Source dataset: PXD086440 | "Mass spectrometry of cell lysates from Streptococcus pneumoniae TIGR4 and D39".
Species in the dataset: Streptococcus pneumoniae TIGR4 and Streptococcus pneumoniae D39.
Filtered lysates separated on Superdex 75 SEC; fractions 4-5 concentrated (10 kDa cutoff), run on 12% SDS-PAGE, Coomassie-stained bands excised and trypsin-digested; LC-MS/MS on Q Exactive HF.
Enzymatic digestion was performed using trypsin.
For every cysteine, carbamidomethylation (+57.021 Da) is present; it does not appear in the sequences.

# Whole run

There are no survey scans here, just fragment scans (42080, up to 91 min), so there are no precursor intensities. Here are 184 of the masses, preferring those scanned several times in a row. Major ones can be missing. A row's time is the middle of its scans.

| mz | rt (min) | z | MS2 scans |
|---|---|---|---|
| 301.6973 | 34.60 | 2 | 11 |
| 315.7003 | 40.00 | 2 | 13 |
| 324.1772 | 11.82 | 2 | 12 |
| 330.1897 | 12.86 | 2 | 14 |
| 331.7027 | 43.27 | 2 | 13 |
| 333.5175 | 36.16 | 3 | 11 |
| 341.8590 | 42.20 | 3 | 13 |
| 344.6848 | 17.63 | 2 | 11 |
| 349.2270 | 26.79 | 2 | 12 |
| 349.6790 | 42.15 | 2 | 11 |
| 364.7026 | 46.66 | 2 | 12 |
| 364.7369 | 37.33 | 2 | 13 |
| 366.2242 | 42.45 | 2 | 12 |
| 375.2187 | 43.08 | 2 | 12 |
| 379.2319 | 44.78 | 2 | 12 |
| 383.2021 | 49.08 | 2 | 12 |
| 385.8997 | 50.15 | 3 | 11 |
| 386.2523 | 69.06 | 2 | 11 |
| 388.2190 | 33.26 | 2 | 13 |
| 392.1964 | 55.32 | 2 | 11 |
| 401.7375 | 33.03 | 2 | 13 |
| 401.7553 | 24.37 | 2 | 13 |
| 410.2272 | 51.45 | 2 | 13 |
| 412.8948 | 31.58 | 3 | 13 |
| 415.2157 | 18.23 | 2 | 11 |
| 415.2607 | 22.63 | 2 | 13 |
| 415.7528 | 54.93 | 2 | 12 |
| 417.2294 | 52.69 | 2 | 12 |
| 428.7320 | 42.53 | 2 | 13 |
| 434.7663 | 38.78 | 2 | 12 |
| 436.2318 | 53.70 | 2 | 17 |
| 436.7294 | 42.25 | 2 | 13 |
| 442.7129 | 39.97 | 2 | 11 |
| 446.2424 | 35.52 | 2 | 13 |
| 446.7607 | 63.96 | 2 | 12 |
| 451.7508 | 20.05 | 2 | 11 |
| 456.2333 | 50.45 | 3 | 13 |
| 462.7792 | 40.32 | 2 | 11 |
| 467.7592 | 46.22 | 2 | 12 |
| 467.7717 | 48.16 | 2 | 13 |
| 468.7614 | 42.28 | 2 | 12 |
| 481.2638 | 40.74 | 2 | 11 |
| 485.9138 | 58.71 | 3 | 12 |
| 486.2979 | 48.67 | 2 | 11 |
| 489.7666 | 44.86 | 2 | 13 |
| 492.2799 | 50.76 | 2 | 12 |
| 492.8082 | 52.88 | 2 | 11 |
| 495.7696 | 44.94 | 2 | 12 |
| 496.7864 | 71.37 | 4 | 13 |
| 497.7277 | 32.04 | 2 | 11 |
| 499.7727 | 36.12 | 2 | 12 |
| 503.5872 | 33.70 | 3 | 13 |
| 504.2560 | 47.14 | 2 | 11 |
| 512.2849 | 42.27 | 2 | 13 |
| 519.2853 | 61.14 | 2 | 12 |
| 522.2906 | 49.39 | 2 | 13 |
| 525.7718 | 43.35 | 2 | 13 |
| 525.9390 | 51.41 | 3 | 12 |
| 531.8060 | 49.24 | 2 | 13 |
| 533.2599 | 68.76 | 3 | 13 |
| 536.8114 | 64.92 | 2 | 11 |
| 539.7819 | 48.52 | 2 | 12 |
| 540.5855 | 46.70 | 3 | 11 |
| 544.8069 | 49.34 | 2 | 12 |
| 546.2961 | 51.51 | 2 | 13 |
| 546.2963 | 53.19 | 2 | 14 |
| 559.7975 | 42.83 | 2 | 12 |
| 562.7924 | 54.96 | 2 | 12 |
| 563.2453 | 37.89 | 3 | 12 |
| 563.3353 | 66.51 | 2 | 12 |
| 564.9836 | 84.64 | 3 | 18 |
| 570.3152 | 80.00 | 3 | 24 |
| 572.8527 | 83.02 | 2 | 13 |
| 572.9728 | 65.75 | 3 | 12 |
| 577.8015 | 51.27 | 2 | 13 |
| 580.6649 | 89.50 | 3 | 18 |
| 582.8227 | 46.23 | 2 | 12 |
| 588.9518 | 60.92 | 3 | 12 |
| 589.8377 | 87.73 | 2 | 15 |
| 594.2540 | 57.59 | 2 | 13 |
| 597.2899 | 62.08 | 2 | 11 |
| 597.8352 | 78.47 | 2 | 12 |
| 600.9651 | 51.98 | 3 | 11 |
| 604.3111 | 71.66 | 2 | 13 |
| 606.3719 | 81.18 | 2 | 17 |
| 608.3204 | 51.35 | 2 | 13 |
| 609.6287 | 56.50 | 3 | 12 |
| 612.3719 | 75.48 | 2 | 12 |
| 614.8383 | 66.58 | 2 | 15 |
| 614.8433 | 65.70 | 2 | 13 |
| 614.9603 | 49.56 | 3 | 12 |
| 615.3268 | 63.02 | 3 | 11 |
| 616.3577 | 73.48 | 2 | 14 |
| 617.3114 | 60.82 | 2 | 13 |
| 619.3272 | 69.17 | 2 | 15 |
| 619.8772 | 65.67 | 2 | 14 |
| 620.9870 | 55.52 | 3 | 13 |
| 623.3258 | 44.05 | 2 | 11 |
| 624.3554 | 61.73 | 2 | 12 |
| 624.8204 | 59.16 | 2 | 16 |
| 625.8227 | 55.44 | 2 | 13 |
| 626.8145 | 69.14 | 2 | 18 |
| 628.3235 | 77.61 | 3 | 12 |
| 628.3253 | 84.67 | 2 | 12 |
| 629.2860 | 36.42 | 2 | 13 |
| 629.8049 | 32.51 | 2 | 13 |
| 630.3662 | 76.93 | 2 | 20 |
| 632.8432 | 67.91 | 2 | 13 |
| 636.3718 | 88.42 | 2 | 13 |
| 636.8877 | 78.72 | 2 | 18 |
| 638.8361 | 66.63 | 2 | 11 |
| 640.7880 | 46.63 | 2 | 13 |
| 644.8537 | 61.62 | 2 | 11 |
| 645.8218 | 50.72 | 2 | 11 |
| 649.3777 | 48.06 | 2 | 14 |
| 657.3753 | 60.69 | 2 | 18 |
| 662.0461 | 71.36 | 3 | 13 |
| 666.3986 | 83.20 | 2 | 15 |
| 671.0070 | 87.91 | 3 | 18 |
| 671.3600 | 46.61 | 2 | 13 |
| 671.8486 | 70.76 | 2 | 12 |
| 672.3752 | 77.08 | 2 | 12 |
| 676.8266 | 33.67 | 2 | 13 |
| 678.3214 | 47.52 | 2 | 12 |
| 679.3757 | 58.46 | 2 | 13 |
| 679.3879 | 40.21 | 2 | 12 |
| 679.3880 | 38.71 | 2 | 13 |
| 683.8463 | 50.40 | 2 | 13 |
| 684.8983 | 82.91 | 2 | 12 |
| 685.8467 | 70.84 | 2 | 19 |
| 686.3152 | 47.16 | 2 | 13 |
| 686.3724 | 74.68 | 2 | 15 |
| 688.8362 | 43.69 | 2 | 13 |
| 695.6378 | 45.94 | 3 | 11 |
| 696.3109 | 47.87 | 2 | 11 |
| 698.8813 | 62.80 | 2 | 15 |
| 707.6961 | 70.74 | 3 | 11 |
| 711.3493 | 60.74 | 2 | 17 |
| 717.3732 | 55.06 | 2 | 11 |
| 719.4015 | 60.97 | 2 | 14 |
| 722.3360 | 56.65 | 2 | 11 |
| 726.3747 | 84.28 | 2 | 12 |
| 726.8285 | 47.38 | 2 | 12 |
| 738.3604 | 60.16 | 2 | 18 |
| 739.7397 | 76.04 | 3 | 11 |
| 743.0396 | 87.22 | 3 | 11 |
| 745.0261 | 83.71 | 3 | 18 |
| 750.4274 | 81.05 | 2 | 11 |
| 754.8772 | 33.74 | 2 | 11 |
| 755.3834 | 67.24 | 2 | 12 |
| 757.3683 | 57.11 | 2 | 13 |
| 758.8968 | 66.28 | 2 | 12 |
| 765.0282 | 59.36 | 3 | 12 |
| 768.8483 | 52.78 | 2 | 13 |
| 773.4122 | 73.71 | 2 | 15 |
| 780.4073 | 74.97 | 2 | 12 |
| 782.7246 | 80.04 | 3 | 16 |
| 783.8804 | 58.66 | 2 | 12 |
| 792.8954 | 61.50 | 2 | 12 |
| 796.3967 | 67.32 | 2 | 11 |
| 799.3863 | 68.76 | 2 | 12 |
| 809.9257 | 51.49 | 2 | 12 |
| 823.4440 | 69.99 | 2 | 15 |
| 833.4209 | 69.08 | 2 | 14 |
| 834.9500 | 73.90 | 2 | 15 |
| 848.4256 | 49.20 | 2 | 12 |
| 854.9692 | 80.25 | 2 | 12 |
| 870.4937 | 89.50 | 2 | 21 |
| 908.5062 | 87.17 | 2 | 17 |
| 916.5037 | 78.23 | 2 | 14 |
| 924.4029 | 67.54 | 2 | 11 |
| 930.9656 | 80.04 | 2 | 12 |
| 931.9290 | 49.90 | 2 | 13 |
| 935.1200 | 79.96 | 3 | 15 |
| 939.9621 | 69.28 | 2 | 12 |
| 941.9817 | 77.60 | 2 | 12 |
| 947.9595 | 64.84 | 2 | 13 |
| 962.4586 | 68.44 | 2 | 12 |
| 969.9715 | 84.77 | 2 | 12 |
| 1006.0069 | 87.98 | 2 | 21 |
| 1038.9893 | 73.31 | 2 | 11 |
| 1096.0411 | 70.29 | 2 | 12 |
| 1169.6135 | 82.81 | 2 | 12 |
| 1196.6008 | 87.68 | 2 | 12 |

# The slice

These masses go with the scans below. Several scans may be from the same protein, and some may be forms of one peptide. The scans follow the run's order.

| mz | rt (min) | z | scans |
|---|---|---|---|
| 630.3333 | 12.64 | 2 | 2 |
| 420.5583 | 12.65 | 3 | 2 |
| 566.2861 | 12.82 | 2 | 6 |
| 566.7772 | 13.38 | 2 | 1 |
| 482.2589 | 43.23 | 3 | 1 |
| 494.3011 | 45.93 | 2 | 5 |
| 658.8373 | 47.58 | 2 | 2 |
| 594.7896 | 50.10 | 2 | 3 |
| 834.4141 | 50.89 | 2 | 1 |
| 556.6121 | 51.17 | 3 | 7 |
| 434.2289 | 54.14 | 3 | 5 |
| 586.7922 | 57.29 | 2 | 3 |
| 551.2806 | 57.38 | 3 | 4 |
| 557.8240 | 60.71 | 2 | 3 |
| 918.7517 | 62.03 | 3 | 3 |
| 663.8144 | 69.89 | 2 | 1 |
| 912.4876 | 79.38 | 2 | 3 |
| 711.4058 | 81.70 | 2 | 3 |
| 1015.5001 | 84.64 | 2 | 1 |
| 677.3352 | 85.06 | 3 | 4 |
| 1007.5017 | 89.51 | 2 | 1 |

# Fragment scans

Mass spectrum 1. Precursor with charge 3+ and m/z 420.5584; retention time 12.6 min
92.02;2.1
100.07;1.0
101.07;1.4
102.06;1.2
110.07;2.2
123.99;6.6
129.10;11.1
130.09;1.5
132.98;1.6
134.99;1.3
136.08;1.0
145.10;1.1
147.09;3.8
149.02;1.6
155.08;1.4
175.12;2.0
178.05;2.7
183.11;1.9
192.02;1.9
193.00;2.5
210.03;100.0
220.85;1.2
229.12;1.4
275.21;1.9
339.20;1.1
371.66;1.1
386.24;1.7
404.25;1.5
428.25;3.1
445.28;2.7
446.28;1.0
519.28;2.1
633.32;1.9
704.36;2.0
Peak annotations: 101.07 is imm. Q, 102.06 is imm. E, 129.10 is y1-H2O, 130.09 is y1-NH3, 275.21 is y2, 339.20 is b3-H2O, 386.24 is y3-H2O, 404.25 is y3, 428.25 is b4, 519.28 is y4, 633.32 is y5, 704.36 is y6
Proposed peptide: KVEAQANDEKK
Probability correct: 0.90

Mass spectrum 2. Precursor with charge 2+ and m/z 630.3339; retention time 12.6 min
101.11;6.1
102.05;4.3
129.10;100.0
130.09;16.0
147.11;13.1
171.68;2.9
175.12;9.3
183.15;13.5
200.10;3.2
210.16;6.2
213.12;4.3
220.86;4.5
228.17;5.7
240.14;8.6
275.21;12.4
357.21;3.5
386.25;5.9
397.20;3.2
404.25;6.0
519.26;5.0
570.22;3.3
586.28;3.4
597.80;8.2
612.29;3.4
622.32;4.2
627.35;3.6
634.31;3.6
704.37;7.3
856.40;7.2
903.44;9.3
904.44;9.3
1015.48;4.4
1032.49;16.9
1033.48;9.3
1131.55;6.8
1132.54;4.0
The same neutral mass as scan 1, in a different charge state and at about the same time. The peaks in common include that scan's y2, y3 and y6.
Peak annotations: 101.11 is a1, 102.05 is imm. E, 129.10 is y1-H2O, 147.11 is y1, 210.16 is b2-H2O, 228.17 is b2, 275.21 is y2, 357.21 is b3, 386.25 is y3-H2O, 404.25 is y3, 627.35 is b6, 704.37 is y6, 903.44 is y8, 904.44 is y8 isotope, 1015.48 is y9-NH3, 1032.49 is y9, 1131.55 is y10
Proposed peptide: KVEAQANDEKK
Probability correct: 0.99

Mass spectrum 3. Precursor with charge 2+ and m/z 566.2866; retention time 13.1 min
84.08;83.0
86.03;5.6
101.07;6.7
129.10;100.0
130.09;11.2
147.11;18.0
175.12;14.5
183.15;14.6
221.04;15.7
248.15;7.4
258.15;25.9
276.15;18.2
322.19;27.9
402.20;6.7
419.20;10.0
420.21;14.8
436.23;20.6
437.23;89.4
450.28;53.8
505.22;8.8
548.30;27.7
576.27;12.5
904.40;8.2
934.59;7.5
Against scan 2, this peptide measures about 128.09 Da lighter. The peaks in common include scan 2's y1. Shifted by that mass: that scan's y3 to 276.15 (y2 here), y9 to 904.40 (y8 here).
Peak annotations: 84.08 is imm. K-NH3, 101.07 is imm. Q, 129.10 is y1-H2O, 130.09 is y1-NH3, 147.11 is y1, 258.15 is y2-H2O, 276.15 is y2, 904.40 is y8
Proposed peptide: KVEAQANDEK
Probability correct: 0.99

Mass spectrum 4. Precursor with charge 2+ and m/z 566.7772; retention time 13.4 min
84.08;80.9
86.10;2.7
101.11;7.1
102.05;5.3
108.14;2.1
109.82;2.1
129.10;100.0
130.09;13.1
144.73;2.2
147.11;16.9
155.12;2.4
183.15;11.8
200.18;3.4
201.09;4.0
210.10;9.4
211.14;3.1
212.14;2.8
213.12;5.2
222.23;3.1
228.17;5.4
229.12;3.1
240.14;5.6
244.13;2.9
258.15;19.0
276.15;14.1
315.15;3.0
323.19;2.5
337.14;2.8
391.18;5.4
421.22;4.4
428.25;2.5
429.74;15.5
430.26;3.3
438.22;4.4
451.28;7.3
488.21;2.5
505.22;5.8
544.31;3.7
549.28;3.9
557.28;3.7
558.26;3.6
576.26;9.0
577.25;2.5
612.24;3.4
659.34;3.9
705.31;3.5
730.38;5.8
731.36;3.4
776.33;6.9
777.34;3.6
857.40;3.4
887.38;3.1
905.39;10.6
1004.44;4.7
Relative to scan 3, this peptide measures about 0.98 Da heavier. Shared peaks include scan 3's y1 and y2. Moved by the same mass: that scan's y8 to 905.39.
Peak annotations: 84.08 is imm. K-NH3, 101.11 is a1, 102.05 is imm. E, 129.10 is y1-H2O, 147.11 is y1, 200.18 is a2, 211.14 is b2-NH3, 228.17 is b2, 258.15 is y2-H2O, 276.15 is y2, 391.18 is y3, 428.25 is b4, 505.22 is y4, 558.26 is prec-NH3++, 576.26 is y5, 705.31 is y6, 776.33 is y7, 857.40 is b8, 887.38 is y8-H2O, 905.39 is y8, 1004.44 is y9
Proposed peptide: KVEAQ[Deamidated]ANDEK
Probability correct: 0.95

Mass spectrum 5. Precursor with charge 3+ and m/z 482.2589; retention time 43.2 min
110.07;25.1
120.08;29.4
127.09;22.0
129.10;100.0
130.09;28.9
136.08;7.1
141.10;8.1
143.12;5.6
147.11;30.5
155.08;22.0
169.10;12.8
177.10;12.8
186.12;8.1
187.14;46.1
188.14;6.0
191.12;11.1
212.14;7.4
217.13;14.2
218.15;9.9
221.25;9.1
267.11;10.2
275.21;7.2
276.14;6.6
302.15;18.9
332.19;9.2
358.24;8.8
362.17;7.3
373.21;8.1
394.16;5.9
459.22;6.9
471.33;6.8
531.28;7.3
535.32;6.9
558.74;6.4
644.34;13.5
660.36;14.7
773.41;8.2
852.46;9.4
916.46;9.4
Peak annotations: 110.07 is imm. H, 120.08 is imm. F, 129.10 is y1-H2O, 147.11 is y1, 169.10 is b2-NH3, 186.12 is b2, 275.21 is y2, 358.24 is y3-CH4SO, 471.33 is y4-CH4SO, 535.32 is y4, 644.34 is b6, 852.46 is y7-CH4SO, 916.46 is y7
Proposed peptide: KGPFVDEHLM[Oxidation]KK
Probability correct: 0.99

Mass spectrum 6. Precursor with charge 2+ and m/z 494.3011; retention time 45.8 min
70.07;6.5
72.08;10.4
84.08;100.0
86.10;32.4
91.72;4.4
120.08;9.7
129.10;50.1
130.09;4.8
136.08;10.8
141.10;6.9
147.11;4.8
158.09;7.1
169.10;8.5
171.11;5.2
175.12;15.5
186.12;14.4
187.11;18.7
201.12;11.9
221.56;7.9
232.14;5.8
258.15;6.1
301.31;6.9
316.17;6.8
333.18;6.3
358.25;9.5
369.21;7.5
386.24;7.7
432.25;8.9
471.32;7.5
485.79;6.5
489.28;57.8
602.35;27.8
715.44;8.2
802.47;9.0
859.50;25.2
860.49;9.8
Peak annotations: 72.08 is imm. V, 84.08 is imm. K-NH3, 86.10 is imm. L/I, 158.09 is y1-NH3, 169.10 is b2-NH3, 171.11 is int. IG, 175.12 is y1, 186.12 is b2, 201.12 is int. SL, 232.14 is y2, 258.15 is int. GSL, 316.17 is y3-NH3, 358.25 is a4, 369.21 is b4-NH3, 386.24 is b4, 432.25 is y4, 485.79 is prec-NH3++, 489.28 is y5, 602.35 is y6, 715.44 is y7, 802.47 is y8, 859.50 is y9
Proposed peptide: KGSLIGVTGR
Probability correct: 0.99

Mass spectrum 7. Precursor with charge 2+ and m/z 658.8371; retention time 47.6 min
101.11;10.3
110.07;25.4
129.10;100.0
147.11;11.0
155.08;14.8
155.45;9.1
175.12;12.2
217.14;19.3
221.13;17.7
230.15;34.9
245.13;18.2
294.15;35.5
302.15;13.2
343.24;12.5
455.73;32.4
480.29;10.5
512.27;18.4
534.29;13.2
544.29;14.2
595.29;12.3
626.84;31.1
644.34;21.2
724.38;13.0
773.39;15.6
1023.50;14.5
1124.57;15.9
Peak annotations: 101.11 is a1, 110.07 is imm. H, 129.10 is y1-H2O, 147.11 is y1, 230.15 is y2-CH4SO, 294.15 is y2, 302.15 is int. GPF, 455.73 is b8++, 480.29 is y4-CH4SO, 512.27 is b9++, 544.29 is y4, 626.84 is prec-CH4SO++, 644.34 is b6, 773.39 is b7
Proposed peptide: KGPFVDEHLM[Oxidation]K
Probability correct: 0.99

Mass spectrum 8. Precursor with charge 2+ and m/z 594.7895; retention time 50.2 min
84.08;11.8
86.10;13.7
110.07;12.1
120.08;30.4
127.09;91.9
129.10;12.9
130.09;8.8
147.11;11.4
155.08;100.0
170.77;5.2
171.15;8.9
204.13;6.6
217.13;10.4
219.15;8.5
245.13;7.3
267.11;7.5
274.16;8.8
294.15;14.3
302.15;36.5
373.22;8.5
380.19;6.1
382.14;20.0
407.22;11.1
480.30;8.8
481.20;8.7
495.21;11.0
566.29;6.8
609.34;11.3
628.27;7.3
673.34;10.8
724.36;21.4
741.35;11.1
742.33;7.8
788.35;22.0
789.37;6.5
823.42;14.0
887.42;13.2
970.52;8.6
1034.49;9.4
Peak annotations: 84.08 is imm. K-NH3, 86.10 is imm. L/I, 110.07 is imm. H, 120.08 is imm. F, 127.09 is a2, 129.10 is y1-H2O, 130.09 is y1-NH3, 147.11 is y1, 155.08 is b2, 267.11 is int. EH, 274.16 is a3, 294.15 is y2, 302.15 is b3, 380.19 is int. EHL, 407.22 is y3, 481.20 is int. VDEH, 495.21 is int. DEHL, 566.29 is y9++, 609.34 is y5-CH4SO, 673.34 is y5, 724.36 is y6-CH4SO, 788.35 is y6, 887.42 is y7, 1034.49 is y8
Proposed peptide: GPFVDEHLM[Oxidation]K
Probability correct: 0.99

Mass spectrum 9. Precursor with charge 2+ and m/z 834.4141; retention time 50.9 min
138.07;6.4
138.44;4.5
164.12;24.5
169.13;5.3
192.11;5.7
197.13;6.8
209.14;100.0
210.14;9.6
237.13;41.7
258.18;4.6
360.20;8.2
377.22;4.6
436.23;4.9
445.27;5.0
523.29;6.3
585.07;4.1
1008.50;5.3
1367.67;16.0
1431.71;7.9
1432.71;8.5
Peak annotations: 169.13 is int. VP-CO, 197.13 is int. VP, 209.14 is a2, 210.14 is a2 isotope, 237.13 is b2, 1431.71 is y12, 1432.71 is y12 isotope
Proposed peptide: HVPVYIQEDM[Oxidation]VGHK
Probability correct: 0.60

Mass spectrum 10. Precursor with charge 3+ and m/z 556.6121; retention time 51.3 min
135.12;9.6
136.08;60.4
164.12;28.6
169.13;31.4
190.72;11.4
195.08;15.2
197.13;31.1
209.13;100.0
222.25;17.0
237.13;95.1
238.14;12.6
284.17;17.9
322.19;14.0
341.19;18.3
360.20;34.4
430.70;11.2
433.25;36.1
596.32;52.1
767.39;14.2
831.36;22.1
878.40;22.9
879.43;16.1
Peak annotations: 136.08 is imm. Y, 169.13 is int. VP-CO, 197.13 is int. VP, 237.13 is b2, 284.17 is y2, 341.19 is y3, 433.25 is b4, 596.32 is b5, 831.36 is y7
Proposed peptide: HVPVYIQEDM[Oxidation]VGHK
Probability correct: 0.90

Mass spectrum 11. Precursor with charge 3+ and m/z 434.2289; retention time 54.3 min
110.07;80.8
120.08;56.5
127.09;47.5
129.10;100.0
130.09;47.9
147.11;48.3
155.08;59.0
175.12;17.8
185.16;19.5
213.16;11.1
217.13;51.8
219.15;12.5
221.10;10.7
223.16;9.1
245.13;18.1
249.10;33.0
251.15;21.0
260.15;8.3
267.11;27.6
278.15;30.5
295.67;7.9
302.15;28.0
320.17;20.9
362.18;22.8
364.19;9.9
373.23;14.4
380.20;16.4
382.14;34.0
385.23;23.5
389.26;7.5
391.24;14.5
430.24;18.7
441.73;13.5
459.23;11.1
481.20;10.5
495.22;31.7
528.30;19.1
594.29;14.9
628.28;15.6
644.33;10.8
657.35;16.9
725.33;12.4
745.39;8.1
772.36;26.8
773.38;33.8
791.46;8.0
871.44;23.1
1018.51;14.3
Against scan 7, the neutral mass is about 15.99 Da lighter. Recurring here: scan 7's b6, b7 and y1. Shifted by that mass: that scan's y2 to 278.15, y4 to 528.30.
Peak annotations: 110.07 is imm. H, 120.08 is imm. F, 129.10 is y1-H2O, 130.09 is y1-NH3, 147.11 is y1, 278.15 is y2, 302.15 is int. GPF, 320.17 is y5-H2O++, 373.23 is y3-H2O, 382.14 is int. DEH, 391.24 is y3, 430.24 is b4, 459.23 is int. PFVD, 495.22 is int. DEHL, 528.30 is y4, 644.33 is b6, 657.35 is y5, 725.33 is int. PFVDEH, 745.39 is a7, 772.36 is y6, 773.38 is b7, 871.44 is y7, 1018.51 is y8
Proposed peptide: KGPFVDEHLMK
Probability correct: 0.99

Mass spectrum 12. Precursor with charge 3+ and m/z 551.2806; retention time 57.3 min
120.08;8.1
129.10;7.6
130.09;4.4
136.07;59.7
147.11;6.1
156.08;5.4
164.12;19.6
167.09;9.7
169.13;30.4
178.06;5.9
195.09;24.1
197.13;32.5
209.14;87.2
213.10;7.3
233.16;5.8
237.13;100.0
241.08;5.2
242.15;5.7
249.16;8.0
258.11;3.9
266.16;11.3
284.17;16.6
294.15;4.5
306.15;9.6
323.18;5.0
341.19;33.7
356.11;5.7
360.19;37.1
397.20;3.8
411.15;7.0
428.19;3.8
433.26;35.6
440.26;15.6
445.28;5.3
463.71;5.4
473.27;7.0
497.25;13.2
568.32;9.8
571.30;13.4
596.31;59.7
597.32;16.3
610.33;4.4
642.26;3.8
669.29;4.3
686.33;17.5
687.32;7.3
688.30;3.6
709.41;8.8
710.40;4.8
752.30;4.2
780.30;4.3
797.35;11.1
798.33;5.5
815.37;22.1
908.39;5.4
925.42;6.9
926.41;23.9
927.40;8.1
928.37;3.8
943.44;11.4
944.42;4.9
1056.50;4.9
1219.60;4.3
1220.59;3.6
Against scan 10, this peptide measures about 15.99 Da lighter. Recurring here: scan 10's b2, b4, y2 and y3. Shifted by that mass: that scan's y7 to 815.37.
Peak annotations: 129.10 is y1-H2O, 130.09 is y1-NH3, 136.07 is imm. Y, 147.11 is y1, 167.09 is int. GH-CO, 169.13 is int. VP-CO, 195.09 is int. GH, 197.13 is int. VP, 209.14 is a2, 237.13 is b2, 242.15 is int. IQ, 258.11 is int. QE, 266.16 is y2-H2O, 284.17 is y2, 294.15 is int. VGH, 323.18 is y3-H2O, 341.19 is y3, 360.19 is int. PVY, 433.26 is b4, 440.26 is y4, 463.71 is y8-NH3++, 473.27 is int. PVYI, 571.30 is y5, 686.33 is y6, 709.41 is b6, 797.35 is y7-H2O, 815.37 is y7, 925.42 is y8-H2O, 926.41 is y8-NH3, 943.44 is y8, 1056.50 is y9, 1219.60 is y10
Proposed peptide: HVPVYIQEDMVGHK
Probability correct: 0.99

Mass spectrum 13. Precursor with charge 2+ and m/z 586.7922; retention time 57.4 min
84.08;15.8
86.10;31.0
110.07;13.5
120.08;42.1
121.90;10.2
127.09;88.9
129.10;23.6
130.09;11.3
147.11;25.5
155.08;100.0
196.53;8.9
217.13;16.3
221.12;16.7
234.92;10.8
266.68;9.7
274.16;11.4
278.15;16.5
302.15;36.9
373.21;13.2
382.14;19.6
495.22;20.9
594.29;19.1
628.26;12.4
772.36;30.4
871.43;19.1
Against scan 8, the neutral mass is about 15.99 Da lighter. Shared peaks include scan 8's b2, b3 and y1. Shifted by that mass: scan 8's y2 to 278.15, y6 to 772.36, y7 to 871.43.
Peak annotations: 84.08 is imm. K-NH3, 86.10 is imm. L/I, 110.07 is imm. H, 120.08 is imm. F, 127.09 is a2, 129.10 is y1-H2O, 130.09 is y1-NH3, 147.11 is y1, 155.08 is b2, 274.16 is a3, 278.15 is y2, 302.15 is b3, 495.22 is int. DEHL, 772.36 is y6, 871.43 is y7
Proposed peptide: GPFVDEHLMK
Probability correct: 0.99

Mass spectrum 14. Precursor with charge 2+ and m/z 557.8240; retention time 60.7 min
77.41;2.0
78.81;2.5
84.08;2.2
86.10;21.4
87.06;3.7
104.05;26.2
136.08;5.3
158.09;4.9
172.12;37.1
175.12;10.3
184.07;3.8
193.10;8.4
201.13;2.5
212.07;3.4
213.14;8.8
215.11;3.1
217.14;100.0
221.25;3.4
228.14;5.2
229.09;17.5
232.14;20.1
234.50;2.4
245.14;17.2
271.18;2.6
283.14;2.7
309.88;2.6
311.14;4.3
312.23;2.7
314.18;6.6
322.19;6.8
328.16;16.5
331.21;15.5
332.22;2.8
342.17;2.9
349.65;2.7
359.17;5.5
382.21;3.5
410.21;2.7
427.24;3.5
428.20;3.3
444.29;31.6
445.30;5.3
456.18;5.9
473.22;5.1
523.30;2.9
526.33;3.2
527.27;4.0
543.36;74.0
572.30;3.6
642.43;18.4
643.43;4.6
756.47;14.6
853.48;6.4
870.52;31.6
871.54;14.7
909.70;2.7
Peak annotations: 86.10 is imm. L/I, 87.06 is imm. N, 104.05 is imm. M, 158.09 is y1-NH3, 175.12 is y1, 215.11 is y2-NH3, 217.14 is a2, 228.14 is int. IN, 232.14 is y2, 312.23 is int. VVL, 314.18 is y3-NH3, 328.16 is int. NNV, 331.21 is y3, 359.17 is b3, 427.24 is y8-NH3++, 444.29 is y4, 456.18 is b4-NH3, 473.22 is b4, 526.33 is y5-NH3, 543.36 is y5, 572.30 is b5, 642.43 is y6, 756.47 is y7, 853.48 is y8-NH3, 870.52 is y8
Proposed peptide: MINNVVLVGR
Probability correct: 0.99

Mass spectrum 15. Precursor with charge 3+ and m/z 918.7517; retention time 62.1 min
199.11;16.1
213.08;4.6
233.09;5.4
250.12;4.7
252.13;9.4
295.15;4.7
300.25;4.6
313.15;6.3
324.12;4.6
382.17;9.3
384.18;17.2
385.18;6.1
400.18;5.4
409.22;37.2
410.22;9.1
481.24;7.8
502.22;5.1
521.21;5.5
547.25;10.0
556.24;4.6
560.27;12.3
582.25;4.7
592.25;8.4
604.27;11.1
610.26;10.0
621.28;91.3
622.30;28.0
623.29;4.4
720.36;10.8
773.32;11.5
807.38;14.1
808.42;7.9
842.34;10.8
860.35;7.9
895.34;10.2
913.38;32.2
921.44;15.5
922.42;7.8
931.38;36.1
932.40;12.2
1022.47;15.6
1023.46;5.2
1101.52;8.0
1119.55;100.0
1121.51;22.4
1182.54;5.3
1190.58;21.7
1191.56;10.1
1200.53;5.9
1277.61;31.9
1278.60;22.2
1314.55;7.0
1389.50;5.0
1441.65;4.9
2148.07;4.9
Peak annotations: 199.11 is int. PT, 313.15 is int. PTN, 384.18 is int. PTAN, 400.18 is int. PTNS, 409.22 is y3, 521.21 is b6-H2O, 547.25 is int. PTANY, 556.24 is b12-H2O++, 560.27 is y10++, 592.25 is b7-H2O, 604.27 is y5-NH3, 610.26 is b7, 720.36 is y6, 773.32 is b8, 842.34 is b9-H2O, 860.35 is b9, 913.38 is b10-H2O, 921.44 is y8, 931.38 is b10, 1022.47 is y9, 1101.52 is y10-H2O, 1119.55 is y10, 1182.54 is b13-H2O, 1190.58 is y11, 1200.53 is b13, 1277.61 is y12, 1314.55 is b14
Proposed peptide: EGHTGGAYSAPTANYSAPTNSVPDFSR
Probability correct: 0.99

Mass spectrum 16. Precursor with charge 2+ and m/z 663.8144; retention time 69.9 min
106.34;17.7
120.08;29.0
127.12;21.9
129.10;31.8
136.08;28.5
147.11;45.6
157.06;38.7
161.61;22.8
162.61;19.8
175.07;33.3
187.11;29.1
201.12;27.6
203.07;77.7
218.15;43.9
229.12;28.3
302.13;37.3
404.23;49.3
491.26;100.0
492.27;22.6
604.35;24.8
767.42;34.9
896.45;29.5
Peak annotations: 129.10 is y1-H2O, 136.08 is imm. Y, 147.11 is y1, 175.07 is a2, 201.12 is y2-NH3, 203.07 is b2, 218.15 is y2, 229.12 is int. VE, 302.13 is b3, 404.23 is y3, 491.26 is y4, 604.35 is y5, 767.42 is y6, 896.45 is y7
Proposed peptide: SDVEEYISWAK
Probability correct: 0.99

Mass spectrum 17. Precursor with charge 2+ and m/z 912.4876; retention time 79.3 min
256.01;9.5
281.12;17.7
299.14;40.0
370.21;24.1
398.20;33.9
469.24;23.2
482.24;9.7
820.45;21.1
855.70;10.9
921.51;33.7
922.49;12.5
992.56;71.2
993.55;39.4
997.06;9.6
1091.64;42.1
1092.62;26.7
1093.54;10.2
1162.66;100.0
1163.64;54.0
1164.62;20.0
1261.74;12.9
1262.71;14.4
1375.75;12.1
Peak annotations: 281.12 is int. PSN-H2O, 299.14 is int. PSN, 398.20 is int. PSNV, 469.24 is int. PSNVA, 820.45 is y7, 921.51 is y8, 992.56 is y9, 1091.64 is y10, 1162.66 is y11, 1261.74 is y12, 1375.75 is y13
Proposed peptide: YTPSNVAVATFTLAVNR
Probability correct: 0.90

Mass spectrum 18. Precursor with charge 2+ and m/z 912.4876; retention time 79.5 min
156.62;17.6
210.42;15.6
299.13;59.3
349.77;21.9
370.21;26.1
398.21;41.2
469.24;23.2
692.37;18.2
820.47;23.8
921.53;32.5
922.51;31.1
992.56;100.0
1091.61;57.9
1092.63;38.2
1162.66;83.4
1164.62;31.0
Same precursor as scan 17 and at about the same time. Recurring here: that scan's y7, y8, y9 and y11.
Peak annotations: 398.21 is int. PSNV, 820.47 is y7, 921.53 is y8, 992.56 is y9, 1091.61 is y10, 1162.66 is y11
Proposed peptide: YTPSNVAVATFTLAVNR
Probability correct: 0.90

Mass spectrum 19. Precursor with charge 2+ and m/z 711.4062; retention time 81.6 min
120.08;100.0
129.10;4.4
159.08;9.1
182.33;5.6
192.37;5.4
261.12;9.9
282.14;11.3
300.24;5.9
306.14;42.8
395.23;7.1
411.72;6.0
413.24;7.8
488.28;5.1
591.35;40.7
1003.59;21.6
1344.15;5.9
Peak annotations: 120.08 is imm. F, 129.10 is y1-H2O, 159.08 is b2, 306.14 is b3, 413.24 is int. IPTT, 591.35 is y5, 1003.59 is y9
Proposed peptide: TGFIPTTIPTVFK
Probability correct: 0.90

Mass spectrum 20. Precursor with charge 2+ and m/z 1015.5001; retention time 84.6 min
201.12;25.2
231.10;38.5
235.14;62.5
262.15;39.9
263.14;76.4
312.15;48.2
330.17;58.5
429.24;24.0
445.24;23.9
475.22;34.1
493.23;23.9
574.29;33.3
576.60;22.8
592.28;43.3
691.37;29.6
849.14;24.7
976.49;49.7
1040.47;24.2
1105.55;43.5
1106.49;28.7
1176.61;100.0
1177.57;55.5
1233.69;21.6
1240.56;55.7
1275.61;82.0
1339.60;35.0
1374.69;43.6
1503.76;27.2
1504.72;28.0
Peak annotations: 235.14 is a2, 262.15 is y2, 263.14 is b2, 312.15 is int. VTE-H2O, 330.17 is int. VTE, 429.24 is int. VTEV, 445.24 is b4-H2O, 493.23 is int. YVTE, 574.29 is b5-H2O, 691.37 is b6, 1240.56 is y10, 1374.69 is y12-CH4SO
Proposed peptide: VYVTEVVAENFQM[Oxidation]LESR
Probability correct: 0.90

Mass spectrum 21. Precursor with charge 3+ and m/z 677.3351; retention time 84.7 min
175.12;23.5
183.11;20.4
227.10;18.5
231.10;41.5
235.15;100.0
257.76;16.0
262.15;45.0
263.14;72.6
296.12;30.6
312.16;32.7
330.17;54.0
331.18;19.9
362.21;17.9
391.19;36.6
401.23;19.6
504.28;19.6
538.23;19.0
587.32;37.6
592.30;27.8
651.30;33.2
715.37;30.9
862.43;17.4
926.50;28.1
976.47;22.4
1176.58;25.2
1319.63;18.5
Peak annotations: 175.12 is y1, 231.10 is int. TE, 235.15 is a2, 262.15 is y2, 263.14 is b2, 312.16 is int. VTE-H2O, 330.17 is int. VTE, 362.21 is b3, 391.19 is y3, 504.28 is y4, 587.32 is y5-CH4SO, 592.30 is b5, 651.30 is y5
Proposed peptide: VYVTEVVAENFQM[Oxidation]LESR
Probability correct: 0.99

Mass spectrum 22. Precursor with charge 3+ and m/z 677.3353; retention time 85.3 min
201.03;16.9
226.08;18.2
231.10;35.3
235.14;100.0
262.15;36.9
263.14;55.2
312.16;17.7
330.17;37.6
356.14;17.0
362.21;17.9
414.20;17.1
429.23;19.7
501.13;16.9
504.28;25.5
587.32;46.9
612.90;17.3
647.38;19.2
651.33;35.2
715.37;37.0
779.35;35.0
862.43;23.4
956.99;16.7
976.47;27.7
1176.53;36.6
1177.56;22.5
Same precursor as scan 21. Shared peaks include scan 21's b2, b3, y2 and y4.
Peak annotations: 235.14 is a2, 262.15 is y2, 263.14 is b2, 312.16 is int. VTE-H2O, 330.17 is int. VTE, 362.21 is b3, 414.20 is int. VAEN, 504.28 is y4, 587.32 is y5-CH4SO
Proposed peptide: VYVTEVVAENFQM[Oxidation]LESR
Probability correct: 0.90

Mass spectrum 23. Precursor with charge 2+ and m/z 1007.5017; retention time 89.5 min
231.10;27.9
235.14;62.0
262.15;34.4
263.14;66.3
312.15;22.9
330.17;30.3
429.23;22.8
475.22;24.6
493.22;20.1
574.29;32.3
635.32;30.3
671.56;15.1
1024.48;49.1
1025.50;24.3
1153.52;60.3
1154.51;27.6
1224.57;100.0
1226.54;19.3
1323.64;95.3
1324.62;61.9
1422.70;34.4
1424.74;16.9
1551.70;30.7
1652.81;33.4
Against scan 21, this peptide measures about 15.99 Da lighter. Shared peaks include that scan's b2 and y2. Shifted by that mass: that scan's y5 to 635.32.
Peak annotations: 231.10 is int. TE, 235.14 is a2, 262.15 is y2, 263.14 is b2, 312.15 is int. VTE-H2O, 330.17 is int. VTE, 429.23 is int. VTEV, 574.29 is b5-H2O, 635.32 is y5, 1024.48 is y8, 1153.52 is y9, 1224.57 is y10, 1323.64 is y11, 1422.70 is y12, 1652.81 is y14
Proposed peptide: VYVTEVVAENFQMLESR
Probability correct: 0.99

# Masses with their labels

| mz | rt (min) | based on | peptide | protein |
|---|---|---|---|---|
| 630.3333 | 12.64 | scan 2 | KVEAQANDEKK | rpsS |
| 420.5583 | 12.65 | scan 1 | KVEAQANDEKK | rpsS |
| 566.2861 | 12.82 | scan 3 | KVEAQANDEK | rpsS |
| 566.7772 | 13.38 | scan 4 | KVEAQ[Deamidated]ANDEK | rpsS |
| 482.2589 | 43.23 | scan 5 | KGPFVDEHLM[Oxidation]KK | rpsS |
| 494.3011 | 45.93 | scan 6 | KGSLIGVTGR | ssb |
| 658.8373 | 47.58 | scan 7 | KGPFVDEHLM[Oxidation]K | rpsS |
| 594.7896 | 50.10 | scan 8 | GPFVDEHLM[Oxidation]K | rpsS |
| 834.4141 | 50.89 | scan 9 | HVPVYIQEDM[Oxidation]VGHK (uncertain) | rpsS, if the peptide is right |
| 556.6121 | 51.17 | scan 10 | HVPVYIQEDM[Oxidation]VGHK | rpsS |
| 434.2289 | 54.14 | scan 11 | KGPFVDEHLMK | rpsS |
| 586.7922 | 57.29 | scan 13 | GPFVDEHLMK | rpsS |
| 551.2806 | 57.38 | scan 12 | HVPVYIQEDMVGHK | rpsS |
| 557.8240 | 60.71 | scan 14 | MINNVVLVGR | ssb |
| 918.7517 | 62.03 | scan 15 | EGHTGGAYSAPTANYSAPTNSVPDFSR | ssb |
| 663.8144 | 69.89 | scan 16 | SDVEEYISWAK | a variant or close relative of peptidylprolyl isomerase (A0A0H2ZLJ0) |
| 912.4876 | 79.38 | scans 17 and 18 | YTPSNVAVATFTLAVNR | ssb |
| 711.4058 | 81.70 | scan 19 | TGFIPTTIPTVFK | peptidylprolyl isomerase (A0A0H2ZLJ0) |
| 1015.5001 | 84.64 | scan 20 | VYVTEVVAENFQM[Oxidation]LESR | ssb |
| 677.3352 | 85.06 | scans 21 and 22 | VYVTEVVAENFQM[Oxidation]LESR | ssb |
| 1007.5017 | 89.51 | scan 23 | VYVTEVVAENFQMLESR | ssb |

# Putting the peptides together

- Scans 1, 2, 3, 4, 5, 7, 8, 10, 11, 12 and 13: 6 peptides of Small ribosomal subunit protein uS19 (rpsS, Q04MN2). These scans cover residues 7-28 and 57-70 of its 93 residues. Scan 9 may belong here too.
- Scans 6, 14, 15, 17, 18, 20, 21, 22 and 23: 5 peptides of Single-stranded DNA-binding protein (ssb, P66854). These scans cover residues 1-10, 19-35, 67-76, 90-106 and 110-136 of its 156 residues.
- Scans 16 and 19: 2 peptides of peptidylprolyl isomerase (SPD_1367, A0A0H2ZLJ0) or of its close relatives.